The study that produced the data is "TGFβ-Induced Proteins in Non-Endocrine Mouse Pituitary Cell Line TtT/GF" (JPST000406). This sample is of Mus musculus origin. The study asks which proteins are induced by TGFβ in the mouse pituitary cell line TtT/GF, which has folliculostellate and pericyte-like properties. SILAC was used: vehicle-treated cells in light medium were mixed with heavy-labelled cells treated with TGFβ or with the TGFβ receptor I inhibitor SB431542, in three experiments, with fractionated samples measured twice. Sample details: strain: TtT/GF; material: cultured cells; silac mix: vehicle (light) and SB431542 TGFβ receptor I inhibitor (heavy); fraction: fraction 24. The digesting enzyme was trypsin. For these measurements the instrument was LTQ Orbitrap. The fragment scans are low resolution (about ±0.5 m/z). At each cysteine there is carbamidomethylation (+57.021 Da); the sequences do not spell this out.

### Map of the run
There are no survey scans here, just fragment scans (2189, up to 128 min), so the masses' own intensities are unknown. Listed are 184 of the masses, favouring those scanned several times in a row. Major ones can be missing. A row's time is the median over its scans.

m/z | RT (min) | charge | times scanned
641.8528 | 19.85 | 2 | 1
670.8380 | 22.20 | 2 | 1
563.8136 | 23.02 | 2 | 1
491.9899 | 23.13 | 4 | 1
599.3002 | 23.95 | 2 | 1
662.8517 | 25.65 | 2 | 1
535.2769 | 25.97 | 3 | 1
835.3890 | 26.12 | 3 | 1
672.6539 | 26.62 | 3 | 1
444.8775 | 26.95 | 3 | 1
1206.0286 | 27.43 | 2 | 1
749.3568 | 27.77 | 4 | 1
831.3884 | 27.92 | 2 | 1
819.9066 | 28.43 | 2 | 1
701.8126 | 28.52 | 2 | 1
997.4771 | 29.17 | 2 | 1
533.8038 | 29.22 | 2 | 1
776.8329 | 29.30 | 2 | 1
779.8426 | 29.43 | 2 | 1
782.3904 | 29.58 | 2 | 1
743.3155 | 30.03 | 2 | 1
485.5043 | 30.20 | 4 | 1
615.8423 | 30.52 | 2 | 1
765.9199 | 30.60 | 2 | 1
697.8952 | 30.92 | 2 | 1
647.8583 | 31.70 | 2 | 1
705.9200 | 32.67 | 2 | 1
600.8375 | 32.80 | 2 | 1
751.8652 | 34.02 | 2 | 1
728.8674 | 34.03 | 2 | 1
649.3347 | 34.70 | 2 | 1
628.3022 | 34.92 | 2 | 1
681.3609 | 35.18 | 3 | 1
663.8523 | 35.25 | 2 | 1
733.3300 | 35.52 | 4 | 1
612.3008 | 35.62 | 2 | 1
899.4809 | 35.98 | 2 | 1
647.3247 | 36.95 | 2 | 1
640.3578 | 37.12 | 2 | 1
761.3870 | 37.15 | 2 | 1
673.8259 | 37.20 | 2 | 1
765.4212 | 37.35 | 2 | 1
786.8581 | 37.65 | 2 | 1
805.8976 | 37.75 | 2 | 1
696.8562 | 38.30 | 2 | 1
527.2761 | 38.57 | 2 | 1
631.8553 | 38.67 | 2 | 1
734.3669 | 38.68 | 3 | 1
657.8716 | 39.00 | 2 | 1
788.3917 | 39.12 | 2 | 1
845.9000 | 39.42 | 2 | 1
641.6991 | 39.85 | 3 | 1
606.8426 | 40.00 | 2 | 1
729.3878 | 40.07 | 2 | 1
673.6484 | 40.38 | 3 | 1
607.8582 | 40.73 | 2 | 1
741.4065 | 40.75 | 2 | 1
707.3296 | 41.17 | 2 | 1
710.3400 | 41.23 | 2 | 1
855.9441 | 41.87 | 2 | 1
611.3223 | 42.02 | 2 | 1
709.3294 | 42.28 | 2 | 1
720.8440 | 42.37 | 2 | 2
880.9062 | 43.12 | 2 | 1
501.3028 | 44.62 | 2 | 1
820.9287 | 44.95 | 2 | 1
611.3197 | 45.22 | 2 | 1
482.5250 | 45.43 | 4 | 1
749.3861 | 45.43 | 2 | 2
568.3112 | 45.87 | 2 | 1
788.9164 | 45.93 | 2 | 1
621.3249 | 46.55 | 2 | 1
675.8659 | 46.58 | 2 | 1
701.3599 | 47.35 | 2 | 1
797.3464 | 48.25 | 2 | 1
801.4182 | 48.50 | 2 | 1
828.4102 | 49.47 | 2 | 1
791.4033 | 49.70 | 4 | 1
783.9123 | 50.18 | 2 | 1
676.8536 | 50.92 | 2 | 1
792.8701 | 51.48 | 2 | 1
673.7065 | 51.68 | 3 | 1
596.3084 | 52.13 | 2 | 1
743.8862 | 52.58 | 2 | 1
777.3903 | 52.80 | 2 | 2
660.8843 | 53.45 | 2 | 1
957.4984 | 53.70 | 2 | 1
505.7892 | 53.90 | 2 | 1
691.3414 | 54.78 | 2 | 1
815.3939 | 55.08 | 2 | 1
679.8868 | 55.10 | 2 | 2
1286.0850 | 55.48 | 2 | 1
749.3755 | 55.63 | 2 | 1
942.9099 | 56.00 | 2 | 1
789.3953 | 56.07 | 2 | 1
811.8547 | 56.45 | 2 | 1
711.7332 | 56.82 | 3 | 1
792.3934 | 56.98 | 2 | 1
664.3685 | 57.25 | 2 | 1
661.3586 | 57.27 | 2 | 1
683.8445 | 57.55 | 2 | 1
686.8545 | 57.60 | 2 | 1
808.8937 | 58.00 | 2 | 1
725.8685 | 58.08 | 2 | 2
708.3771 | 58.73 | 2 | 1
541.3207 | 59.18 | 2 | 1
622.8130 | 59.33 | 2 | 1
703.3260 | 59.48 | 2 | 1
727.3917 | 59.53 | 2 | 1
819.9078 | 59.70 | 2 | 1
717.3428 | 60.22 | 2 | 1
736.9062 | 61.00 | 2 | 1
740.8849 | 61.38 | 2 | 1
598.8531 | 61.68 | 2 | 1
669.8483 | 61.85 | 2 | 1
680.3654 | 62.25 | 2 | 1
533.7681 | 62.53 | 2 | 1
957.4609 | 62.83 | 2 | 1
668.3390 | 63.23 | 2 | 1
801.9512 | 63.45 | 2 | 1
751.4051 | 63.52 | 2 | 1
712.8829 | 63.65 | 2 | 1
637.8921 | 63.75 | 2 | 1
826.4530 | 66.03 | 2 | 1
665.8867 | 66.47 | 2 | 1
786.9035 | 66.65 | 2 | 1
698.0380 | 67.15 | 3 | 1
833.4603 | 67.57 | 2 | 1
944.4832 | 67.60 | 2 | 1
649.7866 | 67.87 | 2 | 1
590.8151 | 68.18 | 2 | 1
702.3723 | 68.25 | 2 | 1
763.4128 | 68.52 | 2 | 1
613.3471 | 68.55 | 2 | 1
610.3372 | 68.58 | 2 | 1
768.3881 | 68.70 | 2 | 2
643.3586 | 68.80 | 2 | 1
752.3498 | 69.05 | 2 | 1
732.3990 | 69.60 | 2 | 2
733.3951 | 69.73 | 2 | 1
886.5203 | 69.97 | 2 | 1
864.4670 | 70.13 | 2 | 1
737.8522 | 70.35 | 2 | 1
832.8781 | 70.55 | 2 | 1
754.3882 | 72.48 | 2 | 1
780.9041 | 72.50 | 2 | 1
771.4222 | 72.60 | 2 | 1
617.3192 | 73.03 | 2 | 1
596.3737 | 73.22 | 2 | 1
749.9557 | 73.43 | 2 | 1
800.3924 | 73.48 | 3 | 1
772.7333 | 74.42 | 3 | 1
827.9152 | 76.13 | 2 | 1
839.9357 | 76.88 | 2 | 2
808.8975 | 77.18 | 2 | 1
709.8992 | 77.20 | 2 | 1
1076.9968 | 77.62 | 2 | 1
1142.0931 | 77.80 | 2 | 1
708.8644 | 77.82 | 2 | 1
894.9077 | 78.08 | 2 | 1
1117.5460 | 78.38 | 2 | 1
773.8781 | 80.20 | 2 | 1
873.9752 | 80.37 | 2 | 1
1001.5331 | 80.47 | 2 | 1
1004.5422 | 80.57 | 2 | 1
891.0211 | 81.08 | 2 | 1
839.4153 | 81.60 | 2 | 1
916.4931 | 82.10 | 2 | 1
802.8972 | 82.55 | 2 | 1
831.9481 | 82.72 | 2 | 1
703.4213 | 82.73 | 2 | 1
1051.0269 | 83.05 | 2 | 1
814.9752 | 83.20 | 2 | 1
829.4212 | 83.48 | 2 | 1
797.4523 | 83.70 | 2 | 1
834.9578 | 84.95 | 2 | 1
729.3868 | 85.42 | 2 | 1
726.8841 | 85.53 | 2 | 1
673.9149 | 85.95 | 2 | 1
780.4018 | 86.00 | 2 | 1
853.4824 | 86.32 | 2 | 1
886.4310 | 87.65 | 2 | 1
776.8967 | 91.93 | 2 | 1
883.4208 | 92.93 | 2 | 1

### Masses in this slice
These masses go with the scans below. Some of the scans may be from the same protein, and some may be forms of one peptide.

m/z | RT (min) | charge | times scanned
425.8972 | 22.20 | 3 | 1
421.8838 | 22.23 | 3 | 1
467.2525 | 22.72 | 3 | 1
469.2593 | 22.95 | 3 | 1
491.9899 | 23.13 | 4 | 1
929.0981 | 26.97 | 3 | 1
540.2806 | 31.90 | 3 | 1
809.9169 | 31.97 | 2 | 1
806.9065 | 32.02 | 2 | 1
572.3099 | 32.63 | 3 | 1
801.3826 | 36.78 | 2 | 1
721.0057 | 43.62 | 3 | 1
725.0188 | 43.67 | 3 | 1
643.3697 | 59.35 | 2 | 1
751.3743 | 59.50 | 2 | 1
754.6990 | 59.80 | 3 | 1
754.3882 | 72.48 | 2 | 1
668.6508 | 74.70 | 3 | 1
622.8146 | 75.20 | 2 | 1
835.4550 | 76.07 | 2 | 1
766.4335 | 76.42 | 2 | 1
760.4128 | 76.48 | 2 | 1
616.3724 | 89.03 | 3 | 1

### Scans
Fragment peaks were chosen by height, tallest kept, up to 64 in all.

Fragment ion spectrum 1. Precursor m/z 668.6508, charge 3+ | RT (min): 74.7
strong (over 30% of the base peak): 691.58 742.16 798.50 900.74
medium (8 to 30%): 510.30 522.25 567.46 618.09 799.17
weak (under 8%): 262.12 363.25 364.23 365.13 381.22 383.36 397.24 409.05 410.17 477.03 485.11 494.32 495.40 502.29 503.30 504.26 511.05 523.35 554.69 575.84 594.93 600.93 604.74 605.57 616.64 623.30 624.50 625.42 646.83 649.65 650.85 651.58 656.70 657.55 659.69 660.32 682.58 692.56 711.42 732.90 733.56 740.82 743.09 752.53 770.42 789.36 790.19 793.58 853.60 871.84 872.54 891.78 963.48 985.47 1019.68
Ions assigned: 510.30 y9 2+, 567.46 y10 2+ +N, 618.09 y11 2+ +T, 691.58 y12 2+ +F, 742.16 y13 2+ +T, 798.50 y14 2+ +I, 871.84 y15 2+ +F, 900.74 y16 2+ +G, 262.12 b3 +GFG, 409.05 b4 +F, 522.25 b5 +I, 623.30 b6 +T, 770.42 b7 +F, 410.17 b4 13C, 523.35 b5 13C, 624.50 b6 13C
Best candidate: GFGFITFTNPEHASDAMR(+6), 0.99

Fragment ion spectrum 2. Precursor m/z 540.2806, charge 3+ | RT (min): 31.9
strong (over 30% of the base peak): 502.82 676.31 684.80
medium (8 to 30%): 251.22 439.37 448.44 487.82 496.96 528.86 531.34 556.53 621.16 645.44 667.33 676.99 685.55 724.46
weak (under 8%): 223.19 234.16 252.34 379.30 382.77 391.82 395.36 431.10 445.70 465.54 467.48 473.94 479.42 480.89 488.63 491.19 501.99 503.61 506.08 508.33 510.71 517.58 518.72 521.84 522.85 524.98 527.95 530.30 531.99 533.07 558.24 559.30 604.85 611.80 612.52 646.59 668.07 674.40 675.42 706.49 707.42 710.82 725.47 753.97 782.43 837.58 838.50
Ions assigned: 558.24 y4, 645.44 y5 +S, 782.43 y6 +H, 391.82 y6 2+, 448.44 y7 2+ +L, 556.53 y9 2+ +SE, 621.16 y10 2+ +E, 684.80 y11 2+ +Q, 502.82 y12 3+ +H, 251.22 b2 +IH, 379.30 b3 +Q, 508.33 b4 +E, 724.46 b6 +SE, 837.58 b7 +L, 487.82 b8 2+ +H, 531.34 b9 2+ +S, 439.37 y7-H2O 2+, 676.31 y11-H2O 2+ or y11-NH3 2+, 559.30 y4 13C, 646.59 y5 13C, 725.47 b6 13C, 838.50 b7 13C
Best candidate: IHQESELHSYLTR(+6), 0.99

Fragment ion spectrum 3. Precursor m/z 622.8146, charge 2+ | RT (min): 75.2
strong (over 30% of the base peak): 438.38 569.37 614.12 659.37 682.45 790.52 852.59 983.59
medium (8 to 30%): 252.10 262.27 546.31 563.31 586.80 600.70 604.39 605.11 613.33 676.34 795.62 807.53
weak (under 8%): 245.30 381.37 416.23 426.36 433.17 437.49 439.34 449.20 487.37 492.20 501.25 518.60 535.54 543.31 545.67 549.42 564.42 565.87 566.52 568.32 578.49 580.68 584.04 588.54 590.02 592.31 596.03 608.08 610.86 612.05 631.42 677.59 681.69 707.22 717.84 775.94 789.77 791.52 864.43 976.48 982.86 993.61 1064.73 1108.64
Ions assigned: 252.10 y2 +AR(+6), 381.37 y3 +E, 438.38 y4 +G, 569.37 y5 +M, 682.45 y6 +L, 795.62 y7 +L, 852.59 y8 +G, 983.59 y9 +M, 262.27 b2 +FN, 563.31 b5 +MGL, 676.34 b6 +L, 807.53 b7 +M, 864.43 b8 +G, 993.61 b9 +E, 1064.73 b10 +A, 245.30 b2-NH3, 433.17 b4-NH3, 546.31 b5-NH3, 659.37 b6-NH3, 790.52 b7-NH3, 976.48 b9-NH3, 614.12 parent-H2O 2+, 439.34 y4 13C, 564.42 b5 13C, 791.52 b7-NH3 13C
Best candidate: FNMGLLMGEAR(+6), 0.99

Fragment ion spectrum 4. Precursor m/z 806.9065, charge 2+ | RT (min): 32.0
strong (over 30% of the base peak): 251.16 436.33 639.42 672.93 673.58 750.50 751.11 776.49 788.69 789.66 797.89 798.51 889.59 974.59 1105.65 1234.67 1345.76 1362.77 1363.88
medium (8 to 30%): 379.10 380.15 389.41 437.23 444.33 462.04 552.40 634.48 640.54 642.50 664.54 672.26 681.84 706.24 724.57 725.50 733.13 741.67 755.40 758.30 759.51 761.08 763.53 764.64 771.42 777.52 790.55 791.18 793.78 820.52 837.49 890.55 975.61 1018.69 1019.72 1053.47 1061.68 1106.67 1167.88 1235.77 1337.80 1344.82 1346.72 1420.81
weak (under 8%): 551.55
Relative to scan 2, the neutral mass is about 6.02 Da lighter. Recurring here: scan 2's b2 and b7. Moved by the same mass, divided by the ion's charge: that scan's y4 to 552.40, y5 to 639.42, y6 to 776.49, y11 2+ to 681.84.
Ions assigned: 389.41 y3 +LTR, 552.40 y4 +Y, 639.42 y5 +S, 776.49 y6 +H, 889.59 y7 +L, 1018.69 y8 +E, 1105.65 y9 +S, 1234.67 y10 +E, 1362.77 y11 +Q, 681.84 y11 2+, 750.50 y12 2+ +H, 251.16 b2 +IH, 837.49 b7, 974.59 b8 +H, 1061.68 b9 +S, 1337.80 b11 +YL, 759.51 y6-NH3, 1345.76 y11-NH3, 820.52 b7-NH3, 1420.81 b12-H2O, 797.89 parent-H2O 2+, 640.54 y5 13C, 777.52 y6 13C, 890.55 y7 13C, 975.61 b8 13C, 1019.72 y8 13C, 1106.67 y9 13C, 1235.77 y10 13C, 1346.72 y11-NH3 13C, 1363.88 y11 13C
Best candidate: IHQESELHSYLTR, 0.99

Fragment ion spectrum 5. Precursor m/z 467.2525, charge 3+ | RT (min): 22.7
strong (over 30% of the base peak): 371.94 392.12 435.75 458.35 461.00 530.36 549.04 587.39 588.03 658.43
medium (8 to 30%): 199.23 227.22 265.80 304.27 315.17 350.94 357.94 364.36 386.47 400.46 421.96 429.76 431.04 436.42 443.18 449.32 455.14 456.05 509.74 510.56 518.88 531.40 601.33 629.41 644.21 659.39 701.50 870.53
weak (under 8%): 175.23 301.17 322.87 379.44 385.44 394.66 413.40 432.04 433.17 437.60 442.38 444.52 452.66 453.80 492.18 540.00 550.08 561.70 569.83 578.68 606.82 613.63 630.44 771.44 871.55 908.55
Ions assigned: 175.23 y1 +R, 304.27 y2 +E, 433.17 y3 +E, 530.36 y4 +P, 265.80 y4 2+, 601.33 y5 +A, 658.43 y6 +G, 771.44 y7 +L, 386.47 y7 2+, 908.55 y8 +H, 455.14 y8 2+, 518.88 y9 2+ +Q, 587.39 y10 2+ +H, 392.12 y10 3+, 644.21 y11 2+ +L, 429.76 y11 3+, 227.22 b2 +IL, 364.36 b3 +H, 492.18 b4 +Q, 629.41 b5 +H, 315.17 b5 2+, 371.94 b6 2+ +L, 400.46 b7 2+ +G, 870.53 b8 +A, 435.75 b8 2+, 549.04 b10 2+ +PE, 613.63 b11 2+ +E, 199.23 a2, 531.40 y4 13C, 630.44 b5 13C, 659.39 y6 13C, 871.55 b8 13C
Best candidate: ILHQHLGAPEER, 0.99

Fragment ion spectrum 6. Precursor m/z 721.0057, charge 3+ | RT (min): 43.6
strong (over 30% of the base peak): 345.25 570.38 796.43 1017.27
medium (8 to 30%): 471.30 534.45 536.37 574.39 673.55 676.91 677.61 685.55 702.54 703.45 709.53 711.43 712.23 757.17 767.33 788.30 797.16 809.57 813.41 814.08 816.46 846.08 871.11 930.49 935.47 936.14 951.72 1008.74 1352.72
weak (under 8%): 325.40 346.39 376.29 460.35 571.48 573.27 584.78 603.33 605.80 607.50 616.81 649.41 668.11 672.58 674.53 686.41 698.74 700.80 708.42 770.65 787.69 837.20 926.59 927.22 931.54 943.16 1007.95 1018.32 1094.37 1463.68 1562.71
Ions assigned: 471.30 y4, 570.38 y5 +V, 685.55 y6 +D, 816.46 y7 +M, 930.49 y8 +N, 534.45 y9 2+ +H, 584.78 y10 2+ +T, 1352.72 y12 +PS, 676.91 y12 2+, 757.17 y13 2+ +C, 813.41 y14 2+ +I, 871.11 y15 2+ +D, 935.47 y16 2+ +E, 1017.27 y17 2+ +Y, 536.37 b4, 649.41 b5 +I, 325.40 b5 2+, 809.57 b6 +C, 1094.37 b9 +PST, 673.55 b11 2+ +HN, 796.43 b13 2+ +MD, 846.08 b14 2+ +V, 951.72 b16 2+ +PN, 926.59 y16-H2O 2+, 607.50 b10-H2O 2+, 571.48 y5 13C, 931.54 y8 13C
Best candidate: KYEDICPSTHNMDVPNIK, 0.99

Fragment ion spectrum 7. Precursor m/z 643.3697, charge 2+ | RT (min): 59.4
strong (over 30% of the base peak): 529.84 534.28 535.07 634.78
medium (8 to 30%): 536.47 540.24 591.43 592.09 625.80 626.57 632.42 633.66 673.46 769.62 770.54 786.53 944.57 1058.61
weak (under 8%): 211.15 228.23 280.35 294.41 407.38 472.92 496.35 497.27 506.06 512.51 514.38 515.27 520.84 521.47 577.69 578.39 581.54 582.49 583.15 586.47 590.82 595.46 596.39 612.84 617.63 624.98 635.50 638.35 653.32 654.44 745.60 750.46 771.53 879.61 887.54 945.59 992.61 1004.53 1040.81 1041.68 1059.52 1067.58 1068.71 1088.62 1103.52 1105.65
Ions assigned: 294.41 y2 +LR(+6), 407.38 y3 +L, 536.47 y4 +E, 673.46 y5 +H, 786.53 y6 +L, 887.54 y7 +T, 944.57 y8 +G, 472.92 y8 2+, 1058.61 y9 +N, 529.84 y9 2+, 586.47 y10 2+ +L, 228.23 b2 +NL, 750.46 b7, 879.61 b8 +E, 992.61 b9 +L, 1105.65 b10 +L, 211.15 b2-NH3, 595.46 b6-H2O, 1088.62 b10-NH3, 634.78 parent-H2O 2+, 945.59 y8 13C, 1059.52 y9 13C
Best candidate: NLNGTLHELLR(+6), 0.99

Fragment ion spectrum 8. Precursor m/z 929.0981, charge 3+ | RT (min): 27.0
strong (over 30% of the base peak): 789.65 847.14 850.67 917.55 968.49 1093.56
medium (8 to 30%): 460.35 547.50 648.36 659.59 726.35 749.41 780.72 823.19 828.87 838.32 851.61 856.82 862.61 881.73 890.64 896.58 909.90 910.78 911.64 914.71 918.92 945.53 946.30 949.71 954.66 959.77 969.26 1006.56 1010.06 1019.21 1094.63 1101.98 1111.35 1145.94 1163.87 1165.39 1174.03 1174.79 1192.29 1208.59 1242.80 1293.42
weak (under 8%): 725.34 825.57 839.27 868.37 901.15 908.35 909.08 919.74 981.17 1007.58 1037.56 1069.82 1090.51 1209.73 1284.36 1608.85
Ions assigned: 460.35 y4, 648.36 y6 +TS, 749.41 y7 +T, 850.67 y8 +T, 1006.56 y10 +GV, 1093.56 y11 +S, 1208.59 y12 +D, 1608.85 y16, 945.53 y19 2+ +GHS, 981.17 y20 2+ +A, 1037.56 y21 2+ +L, 1101.98 y22 2+ +E, 1145.94 y23 2+ +S, 1174.03 y24 2+ +G, 1242.80 y25 2+ +H, 828.87 y25 3+, 1293.42 y26 2+ +T, 862.61 y26 3+, 825.57 b8, 896.58 b9 +A, 1090.51 b11 +GH, 725.34 b15 2+, 789.65 b16 2+ +Q, 847.14 b17 2+ +D, 890.64 b18 2+ +S, 918.92 b19 2+ +G, 968.49 b20 2+ +V, 1019.21 b21 2+ +T, 1069.82 b22 2+ +T, 1163.87 b24 2+ +TS, 1192.29 b25 2+ +G, 1284.36 y26-H2O 2+, 659.59 b14-H2O 2+, 909.90 b19-H2O 2+, 1010.06 b21-H2O 2+, 547.50 y11 2+ or y5, 851.61 y8 13C, 1007.58 y10 13C, 1094.63 y11 13C, 1209.73 y12 13C
Best candidate: TVTHGSELAGHSSANQDSGVTTTSGPMR, 0.99

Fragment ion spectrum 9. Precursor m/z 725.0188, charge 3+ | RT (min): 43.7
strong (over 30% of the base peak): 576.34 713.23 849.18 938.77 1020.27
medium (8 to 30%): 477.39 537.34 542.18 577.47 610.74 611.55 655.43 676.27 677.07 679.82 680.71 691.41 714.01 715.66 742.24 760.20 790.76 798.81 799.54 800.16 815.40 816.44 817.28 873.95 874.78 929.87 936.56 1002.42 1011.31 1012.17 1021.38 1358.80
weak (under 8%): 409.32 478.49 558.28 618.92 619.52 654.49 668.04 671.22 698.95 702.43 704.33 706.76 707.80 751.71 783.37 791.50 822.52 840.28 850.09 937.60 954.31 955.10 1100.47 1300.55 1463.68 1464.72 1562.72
Ions assigned: 477.39 y4, 576.34 y5 +V, 691.41 y6 +D, 822.52 y7 +M, 936.56 y8 +N, 537.34 y9 2+ +H, 1358.80 y12 +PST, 679.82 y12 2+, 760.20 y13 2+ +C, 816.44 y14 2+ +I, 873.95 y15 2+ +D, 938.77 y16 2+ +E, 1020.27 y17 2+ +Y, 542.18 b4, 655.43 b5 +I, 815.40 b6 +C, 1100.47 b9 +PST, 619.52 b10 2+ +H, 676.27 b11 2+ +N, 742.24 b12 2+ +M, 799.54 b13 2+ +D, 849.18 b14 2+ +V, 954.31 b16 2+ +PN, 409.32 b3-H2O, 610.74 b10-NH3 2+ or b10-H2O 2+, 1011.31 b17 2+ or y17-H2O 2+, 478.49 y4 13C, 577.47 y5 13C, 937.60 y8 13C
Best candidate: K(+6)YEDICPSTHNMDVPNIK(+6), 0.99

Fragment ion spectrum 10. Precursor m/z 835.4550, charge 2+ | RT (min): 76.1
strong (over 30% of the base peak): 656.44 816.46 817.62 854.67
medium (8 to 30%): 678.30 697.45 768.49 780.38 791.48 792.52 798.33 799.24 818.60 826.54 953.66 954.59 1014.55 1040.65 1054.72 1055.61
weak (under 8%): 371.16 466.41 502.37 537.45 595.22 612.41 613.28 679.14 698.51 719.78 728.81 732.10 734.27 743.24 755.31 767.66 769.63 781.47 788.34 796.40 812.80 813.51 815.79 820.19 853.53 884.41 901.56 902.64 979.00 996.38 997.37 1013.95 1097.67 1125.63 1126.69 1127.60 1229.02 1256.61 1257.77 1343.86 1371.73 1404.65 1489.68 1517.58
Ions assigned: 656.44 y6, 854.67 y8 +PT, 1040.65 y9 +W, 1127.60 y10 +S, 1343.86 y12 +DT, 816.46 b7, 1014.55 b9 +PT, 1489.68 b14, 612.41 b6-H2O, 798.33 b7-H2O, 826.54 parent-H2O 2+, 799.24 b7-H2O 13C
Best candidate: NVLDTSWPTPPPALR(+6), 0.99

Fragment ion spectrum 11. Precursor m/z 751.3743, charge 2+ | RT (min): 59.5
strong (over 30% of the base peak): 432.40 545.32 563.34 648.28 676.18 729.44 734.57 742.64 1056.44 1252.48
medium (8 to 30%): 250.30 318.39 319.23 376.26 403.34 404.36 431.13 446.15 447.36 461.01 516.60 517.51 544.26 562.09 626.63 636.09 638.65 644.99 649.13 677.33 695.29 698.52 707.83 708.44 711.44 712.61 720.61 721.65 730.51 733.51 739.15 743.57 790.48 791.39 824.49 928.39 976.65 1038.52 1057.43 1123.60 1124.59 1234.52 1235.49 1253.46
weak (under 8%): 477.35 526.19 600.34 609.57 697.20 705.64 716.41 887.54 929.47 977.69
Ions assigned: 250.30 y2 +PK(+6), 446.15 y4 +PV, 790.48 y7 +DTQ, 976.65 y8 +W, 1123.60 y9 +F, 626.63 y10 2+ +Q, 707.83 y11 2+ +Y, 526.19 b4, 928.39 b7 +WDT, 1056.44 b8 +Q, 1252.48 b10 +PV, 695.29 b5-NH3, 1038.52 b8-H2O, 1235.49 b10-NH3, 1234.52 b10-H2O or y10-NH3, 742.64 parent-H2O 2+, 977.69 y8 13C, 1057.43 b8 13C, 1253.46 b10 13C
Best candidate: SYQFWDTQPVPK(+6), 0.99

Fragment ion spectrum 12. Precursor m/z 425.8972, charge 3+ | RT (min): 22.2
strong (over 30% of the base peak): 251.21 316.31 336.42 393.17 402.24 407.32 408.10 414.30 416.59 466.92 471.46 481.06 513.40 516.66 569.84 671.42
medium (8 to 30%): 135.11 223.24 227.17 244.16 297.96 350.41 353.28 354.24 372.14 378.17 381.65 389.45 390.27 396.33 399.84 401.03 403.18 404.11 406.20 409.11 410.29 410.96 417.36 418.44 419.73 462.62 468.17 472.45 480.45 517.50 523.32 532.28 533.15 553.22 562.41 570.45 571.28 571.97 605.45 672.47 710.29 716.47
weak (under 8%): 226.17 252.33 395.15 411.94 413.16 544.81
Ions assigned: 316.31 y2 +YK(+6), 671.42 y5 +PEE, 336.42 y5 2+, 513.40 y8 2+ +GYK(+6), 569.84 y9 2+ +L, 251.21 b2 +HL, 471.46 b4 +GY, 605.45 b5 +K(+6), 416.59 b7 2+ +PE, 481.06 b8 2+ +E, 562.41 b9 2+ +Y, 407.32 b7-H2O 2+, 223.24 a2 or y3 2+, 472.45 b4 13C, 672.47 y5 13C
Best candidate: HLGYK(+6)PEEYK(+6), 0.99

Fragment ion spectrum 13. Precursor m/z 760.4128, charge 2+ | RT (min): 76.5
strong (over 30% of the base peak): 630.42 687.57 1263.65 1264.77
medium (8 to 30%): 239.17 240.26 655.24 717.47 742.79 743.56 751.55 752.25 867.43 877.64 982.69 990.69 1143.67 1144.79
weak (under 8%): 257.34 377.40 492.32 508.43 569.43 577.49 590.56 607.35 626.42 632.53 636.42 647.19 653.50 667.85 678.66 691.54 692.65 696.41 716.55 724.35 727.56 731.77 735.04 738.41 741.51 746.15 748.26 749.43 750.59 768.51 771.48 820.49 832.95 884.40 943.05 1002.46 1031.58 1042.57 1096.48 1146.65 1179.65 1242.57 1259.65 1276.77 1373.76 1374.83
Ions assigned: 492.32 y4, 655.24 y5 +Y, 768.51 y6 +L, 867.43 y7 +V, 982.69 y8 +D, 1263.65 y11 +PAL, 632.53 y11 2+, 696.41 y12 2+ +Q, 653.50 b6, 1143.67 b10, 1242.57 b11 +V, 239.17 b2-H2O, 636.42 b6-NH3, 687.57 b12 2+ or y12-H2O 2+, 751.55 parent-H2O 2+, 1144.79 b10 13C, 1264.77 y11 13C
Best candidate: KQPALDVLYDVMK, 0.99

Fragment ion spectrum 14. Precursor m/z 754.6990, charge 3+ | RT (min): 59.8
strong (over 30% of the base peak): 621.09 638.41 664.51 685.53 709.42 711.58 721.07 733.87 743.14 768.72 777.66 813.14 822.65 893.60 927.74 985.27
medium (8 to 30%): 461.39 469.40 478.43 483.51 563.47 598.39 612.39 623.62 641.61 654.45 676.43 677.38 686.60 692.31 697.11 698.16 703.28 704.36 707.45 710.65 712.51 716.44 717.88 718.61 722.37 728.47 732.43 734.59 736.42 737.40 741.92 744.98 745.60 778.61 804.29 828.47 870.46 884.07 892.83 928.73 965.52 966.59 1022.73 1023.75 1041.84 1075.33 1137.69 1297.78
Ions assigned: 478.43 y4, 638.41 y5 +C, 709.42 y6 +A, 822.65 y7 +L, 893.60 y8 +A, 1022.73 y9 +E, 1137.69 y10 +D, 1297.78 y11 +C, 717.88 y12 2+ +H, 870.46 y15 2+ +GTF, 927.74 y16 2+ +N, 664.51 y17 3+ +H, 1075.33 y19 2+ +GT, 828.47 b8, 965.52 b9 +H, 483.51 b9 2+, 563.47 b10 2+ +C, 621.09 b11 2+ +D, 685.53 b12 2+ +E, 721.07 b13 2+ +A, 777.66 b14 2+ +L, 813.14 b15 2+ +A, 892.83 b16 2+ +C, 985.27 b18 2+ +AL, 1041.84 b19 2+ +L, 461.39 y4-NH3, 676.43 b12-H2O 2+, 884.07 b16-H2O 2+, 966.59 b9 13C, 1023.75 y9 13C
Best candidate: IGTHNGTFHCDEALACALLR(+6), 0.99

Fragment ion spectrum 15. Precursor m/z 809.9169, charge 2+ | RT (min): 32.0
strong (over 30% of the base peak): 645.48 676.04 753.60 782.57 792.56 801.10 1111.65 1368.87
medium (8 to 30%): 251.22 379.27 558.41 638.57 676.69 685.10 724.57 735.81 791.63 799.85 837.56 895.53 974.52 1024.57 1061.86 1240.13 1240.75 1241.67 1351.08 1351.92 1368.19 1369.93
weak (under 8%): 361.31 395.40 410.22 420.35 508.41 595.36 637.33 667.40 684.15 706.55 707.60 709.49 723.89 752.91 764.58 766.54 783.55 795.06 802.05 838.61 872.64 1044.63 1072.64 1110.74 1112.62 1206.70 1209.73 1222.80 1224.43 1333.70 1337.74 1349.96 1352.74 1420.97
The same neutral mass as scan 2, in a different charge state and at about the same time. Shared peaks include scan 2's b3, b4, b6, b7, y4, y5, y6 and y11 2+.
Ions assigned: 395.40 y3 +LTR(+6), 558.41 y4 +Y, 645.48 y5 +S, 782.57 y6 +H, 895.53 y7 +L, 1024.57 y8 +E, 1111.65 y9 +S, 1240.75 y10 +E, 1368.87 y11 +Q, 685.10 y11 2+, 753.60 y12 2+ +H, 251.22 b2 +IH, 379.27 b3 +Q, 508.41 b4 +E, 595.36 b5 +S, 724.57 b6 +E, 837.56 b7 +L, 974.52 b8 +H, 1337.74 b11 +SYL, 764.58 y6-H2O, 1222.80 y10-H2O, 676.04 y11-H2O 2+, 361.31 b3-H2O, 706.55 b6-H2O, 1044.63 b9-NH3, 1206.70 b10-H2O, 801.10 parent-H2O 2+, 707.60 b6-H2O 13C, 783.55 y6 13C, 838.61 b7 13C, 1112.62 y9 13C, 1241.67 y10 13C, 1369.93 y11 13C
Best candidate: IHQESELHSYLTR(+6), 0.99

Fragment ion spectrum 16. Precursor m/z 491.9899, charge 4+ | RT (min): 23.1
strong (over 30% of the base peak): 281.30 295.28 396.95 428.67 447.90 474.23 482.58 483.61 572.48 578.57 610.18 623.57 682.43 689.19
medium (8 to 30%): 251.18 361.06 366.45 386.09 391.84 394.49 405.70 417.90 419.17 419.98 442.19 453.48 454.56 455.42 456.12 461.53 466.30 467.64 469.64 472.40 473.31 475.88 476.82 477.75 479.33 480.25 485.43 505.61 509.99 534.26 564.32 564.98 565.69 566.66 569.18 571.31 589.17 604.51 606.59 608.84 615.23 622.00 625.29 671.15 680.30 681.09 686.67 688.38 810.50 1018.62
Ions assigned: 295.28 y2 +NR(+6), 366.45 y3 +A, 625.29 y5 +MQ, 682.43 y6 +G, 810.50 y7 +Q, 474.23 y8 2+ +H, 623.57 y11 2+ +NAL, 689.19 y12 2+ +M, 572.48 y15 3+ +NSH, 610.18 y16 3+ +L, 251.18 b2 +HL, 589.17 b5 +NSH, 417.90 b7 2+ +MN, 453.48 b8 2+ +A, 1018.62 b9 +L, 509.99 b9 2+, 578.57 b10 2+ +H, 428.67 b11 3+ +Q, 671.15 b12 2+ +G, 447.90 b12 3+, 571.31 b5-H2O, 566.66 y10 2+ or y15-H2O 3+
Best candidate: HLNSHMNALHQGMQANR(+6), 0.99

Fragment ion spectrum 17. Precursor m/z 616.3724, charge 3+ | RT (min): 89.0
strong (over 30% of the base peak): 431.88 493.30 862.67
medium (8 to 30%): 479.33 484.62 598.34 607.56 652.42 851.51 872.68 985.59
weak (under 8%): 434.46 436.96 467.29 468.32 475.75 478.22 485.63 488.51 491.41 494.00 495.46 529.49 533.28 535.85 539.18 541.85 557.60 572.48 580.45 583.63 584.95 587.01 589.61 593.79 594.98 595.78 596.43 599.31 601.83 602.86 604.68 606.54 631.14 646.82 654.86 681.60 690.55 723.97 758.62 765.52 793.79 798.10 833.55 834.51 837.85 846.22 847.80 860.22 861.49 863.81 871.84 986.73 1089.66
Ions assigned: 652.42 y6, 765.52 y7 +L, 862.67 y8 +P, 431.88 y8 2+, 488.51 y9 2+ +I, 1089.66 y10 +N, 491.41 b5, 758.62 b8 +GPL, 872.68 b9 +N, 436.96 b9 2+, 985.59 b10 +I, 493.30 b10 2+, 598.34 b12 2+ +PL, 690.55 b14 2+ +LA, 479.33 y9-H2O 2+, 484.62 b10-H2O 2+, 863.81 y8 13C, 986.73 b10 13C
Best candidate: K(+6)EGGLGPLNIPLLADVTK(+6), 0.99

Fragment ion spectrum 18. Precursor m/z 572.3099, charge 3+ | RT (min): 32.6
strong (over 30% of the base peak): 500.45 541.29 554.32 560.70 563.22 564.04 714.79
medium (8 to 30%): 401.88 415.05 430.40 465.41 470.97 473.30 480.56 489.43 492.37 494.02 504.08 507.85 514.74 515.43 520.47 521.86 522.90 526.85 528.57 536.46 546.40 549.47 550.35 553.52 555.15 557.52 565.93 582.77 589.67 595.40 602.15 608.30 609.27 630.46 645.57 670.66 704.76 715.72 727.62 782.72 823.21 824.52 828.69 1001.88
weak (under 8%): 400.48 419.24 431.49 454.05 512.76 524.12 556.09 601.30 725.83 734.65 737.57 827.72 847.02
Ions assigned: none
Best candidate: unknown

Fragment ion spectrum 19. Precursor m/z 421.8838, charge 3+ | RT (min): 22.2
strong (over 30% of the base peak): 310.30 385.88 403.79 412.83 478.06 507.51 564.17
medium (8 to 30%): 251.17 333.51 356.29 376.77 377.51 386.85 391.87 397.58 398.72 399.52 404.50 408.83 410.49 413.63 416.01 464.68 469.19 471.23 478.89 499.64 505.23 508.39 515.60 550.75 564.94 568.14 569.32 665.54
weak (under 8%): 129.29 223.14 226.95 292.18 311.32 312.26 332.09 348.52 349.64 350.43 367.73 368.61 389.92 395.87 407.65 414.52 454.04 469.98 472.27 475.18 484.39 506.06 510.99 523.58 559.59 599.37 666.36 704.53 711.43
Relative to scan 12, the neutral mass is about 12.04 Da lighter. Shared peaks include scan 12's b2 and b4. Moved by the same mass, divided by the ion's charge: that scan's y8 2+ to 507.51, y9 2+ to 564.17.
Ions assigned: 310.30 y2 +YK, 568.14 y4 +EE, 333.51 y5 2+ +P, 397.58 y6 2+ +K, 507.51 y8 2+ +GY, 564.17 y9 2+ +L, 251.17 b2 +HL, 471.23 b4 +GY, 599.37 b5 +K, 478.06 b8 2+ +PEE, 223.14 a2, 416.01 parent-H2O 3+, 472.27 b4 13C
Best candidate: HLGYKPEEYK, 0.99

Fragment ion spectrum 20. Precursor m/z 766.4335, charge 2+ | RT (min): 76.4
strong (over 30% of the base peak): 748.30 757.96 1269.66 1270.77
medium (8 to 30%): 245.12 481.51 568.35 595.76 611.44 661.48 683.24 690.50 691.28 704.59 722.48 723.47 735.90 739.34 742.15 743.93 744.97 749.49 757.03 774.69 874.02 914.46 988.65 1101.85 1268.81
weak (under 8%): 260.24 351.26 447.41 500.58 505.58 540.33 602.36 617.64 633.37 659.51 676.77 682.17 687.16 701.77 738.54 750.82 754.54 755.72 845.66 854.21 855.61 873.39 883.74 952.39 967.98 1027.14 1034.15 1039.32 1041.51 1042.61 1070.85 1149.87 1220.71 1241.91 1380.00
Ions assigned: 661.48 y5, 774.69 y6 +L, 988.65 y8 +DV, 1101.85 y9 +L, 1269.66 y11 +PA, 659.51 b6, 1149.87 b10, 481.51 y4-NH3, 855.61 y7-H2O, 245.12 b2-H2O, 690.50 b12 2+ or y12-H2O 2+, 1270.77 y11 13C
Best candidate: K(+6)QPALDVLYDVMK(+6), 0.99

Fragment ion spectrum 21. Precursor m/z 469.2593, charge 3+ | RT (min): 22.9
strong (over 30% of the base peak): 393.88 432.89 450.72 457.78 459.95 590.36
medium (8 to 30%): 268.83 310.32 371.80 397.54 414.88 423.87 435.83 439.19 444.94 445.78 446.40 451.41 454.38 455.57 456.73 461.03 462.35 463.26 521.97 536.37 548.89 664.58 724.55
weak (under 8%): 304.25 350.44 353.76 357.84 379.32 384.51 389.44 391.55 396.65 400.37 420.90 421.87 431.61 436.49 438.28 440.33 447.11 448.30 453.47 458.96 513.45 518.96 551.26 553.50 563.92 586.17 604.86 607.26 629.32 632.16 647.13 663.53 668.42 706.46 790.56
Against scan 5, the neutral mass is about 6.02 Da heavier. Shared peaks include that scan's b5, b6 2+, b7 2+, b8 2+ and b10 2+. Shifted by that mass, divided by the ion's charge: that scan's y2 to 310.32, y3 to 439.19, y4 to 536.37, y4 2+ to 268.83, y5 to 607.26.
Ions assigned: 310.32 y2 +ER(+6), 439.19 y3 +E, 536.37 y4 +P, 268.83 y4 2+, 607.26 y5 +A, 664.58 y6 +G, 389.44 y7 2+ +L, 457.78 y8 2+ +H, 521.97 y9 2+ +Q, 590.36 y10 2+ +H, 629.32 b5, 371.80 b6 2+ +L, 400.37 b7 2+ +G, 435.83 b8 2+ +A, 548.89 b10 2+ +PE, 724.55 b6-H2O
Best candidate: ILHQHLGAPEER(+6), 0.99

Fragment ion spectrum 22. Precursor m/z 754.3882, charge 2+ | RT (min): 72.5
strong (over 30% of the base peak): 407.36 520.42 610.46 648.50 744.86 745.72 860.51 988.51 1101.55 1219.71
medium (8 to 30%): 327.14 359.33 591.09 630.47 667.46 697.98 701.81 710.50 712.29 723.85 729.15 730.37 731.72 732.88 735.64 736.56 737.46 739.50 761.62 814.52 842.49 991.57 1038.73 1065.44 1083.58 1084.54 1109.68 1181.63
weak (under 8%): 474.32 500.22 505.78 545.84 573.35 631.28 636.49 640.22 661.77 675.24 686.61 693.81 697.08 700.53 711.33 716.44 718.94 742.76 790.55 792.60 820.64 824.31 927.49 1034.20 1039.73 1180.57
Ions assigned: 407.36 y3 +PER(+6), 520.42 y4 +L, 648.50 y5 +Q, 761.62 y6 +L, 991.57 y8 +MV, 1219.71 y10 +PM, 610.46 y10 2+, 667.46 y11 2+ +N, 988.51 b9, 1101.55 b10 +L, 500.22 b5-NH3, 842.49 b8-H2O, 1083.58 b10-H2O, 1180.57 b11-H2O, 1181.63 b11-NH3, 630.47 y5-H2O or b6-H2O, 860.51 y7 or b8, 745.72 parent-H2O 2+, 1084.54 b10-H2O 13C
Best candidate: SSNPMMVLQLPER(+6), 0.99

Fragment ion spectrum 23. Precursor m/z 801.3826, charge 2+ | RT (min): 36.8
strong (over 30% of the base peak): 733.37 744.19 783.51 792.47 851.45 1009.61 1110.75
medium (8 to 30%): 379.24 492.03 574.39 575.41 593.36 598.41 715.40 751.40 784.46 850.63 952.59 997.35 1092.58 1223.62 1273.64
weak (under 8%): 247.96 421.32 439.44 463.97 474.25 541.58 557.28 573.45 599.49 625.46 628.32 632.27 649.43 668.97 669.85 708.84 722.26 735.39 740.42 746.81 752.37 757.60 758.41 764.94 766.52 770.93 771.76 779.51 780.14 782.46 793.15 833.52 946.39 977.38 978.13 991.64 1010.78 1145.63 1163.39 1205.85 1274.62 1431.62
Ions assigned: 439.44 y4, 625.46 y6 +SV, 851.45 y8 +PE, 952.59 y9 +T, 1009.61 y10 +G, 1110.75 y11 +T, 1223.62 y12 +L, 247.96 b2 +SC, 379.24 b3 +M, 492.03 b4 +L, 593.36 b5 +T, 751.40 b7 +GT, 977.38 b9 +PE, 1163.39 b11 +SV, 421.32 y4-H2O, 833.52 y8-H2O, 991.64 y10-H2O, 1092.58 y11-H2O, 1205.85 y12-H2O, 474.25 b4-H2O, 632.27 b6-H2O, 733.37 b7-H2O, 1145.63 b11-H2O, 1273.64 b12-H2O, 1431.62 b14-H2O, 792.47 parent-H2O 2+, 752.37 b7 13C, 1010.78 y10 13C
Best candidate: SCMLTGTPESVQSAK(+6), 0.99

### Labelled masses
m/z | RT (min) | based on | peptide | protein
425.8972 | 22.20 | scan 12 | HLGYK(+6)PEEYK(+6) | Myo1c
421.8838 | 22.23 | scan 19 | HLGYKPEEYK | Myo1c
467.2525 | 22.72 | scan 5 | ILHQHLGAPEER | Myof
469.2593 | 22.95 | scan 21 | ILHQHLGAPEER(+6) | Myof
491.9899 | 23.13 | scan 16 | HLNSHMNALHQGMQANR(+6) | G6pdx
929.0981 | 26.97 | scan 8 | TVTHGSELAGHSSANQDSGVTTTSGPMR | Cd44
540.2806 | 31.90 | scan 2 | IHQESELHSYLTR(+6) | Stub1
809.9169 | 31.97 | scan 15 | IHQESELHSYLTR(+6) | Stub1
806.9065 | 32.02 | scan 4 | IHQESELHSYLTR | Stub1
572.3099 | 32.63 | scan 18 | unassigned | -
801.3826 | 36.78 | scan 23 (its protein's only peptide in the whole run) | SCMLTGTPESVQSAK(+6) | Fubp1 (rests on one peptide)
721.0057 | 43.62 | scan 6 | KYEDICPSTHNMDVPNIK | Eif5a (or a close relative)
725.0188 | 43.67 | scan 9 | K(+6)YEDICPSTHNMDVPNIK(+6) | Eif5a (or a close relative)
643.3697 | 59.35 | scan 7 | NLNGTLHELLR(+6) | Aldh18a1
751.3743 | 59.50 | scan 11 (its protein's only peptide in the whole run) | SYQFWDTQPVPK(+6) | Nmt1 (rests on one peptide)
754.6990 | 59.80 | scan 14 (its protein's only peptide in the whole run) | IGTHNGTFHCDEALACALLR(+6) | Myg1 (rests on one peptide)
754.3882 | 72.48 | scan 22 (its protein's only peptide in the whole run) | SSNPMMVLQLPER(+6) | Rae1 (rests on one peptide)
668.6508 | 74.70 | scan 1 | GFGFITFTNPEHASDAMR(+6) | Rbm3
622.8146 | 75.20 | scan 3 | FNMGLLMGEAR(+6) | Qars1
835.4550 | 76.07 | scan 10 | NVLDTSWPTPPPALR(+6) | Myo1c
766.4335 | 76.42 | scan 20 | K(+6)QPALDVLYDVMK(+6) | Eif3a
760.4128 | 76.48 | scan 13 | KQPALDVLYDVMK | Eif3a
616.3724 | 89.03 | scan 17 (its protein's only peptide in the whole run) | K(+6)EGGLGPLNIPLLADVTK(+6) | Prdx2 (rests on one peptide)

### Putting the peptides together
- Scans 10, 12 and 19: 2 peptides of Unconventional myosin-Ic (Myo1c, Q9WTI7). These scans cover residues 700-709 and 827-841 of its 1063 residues.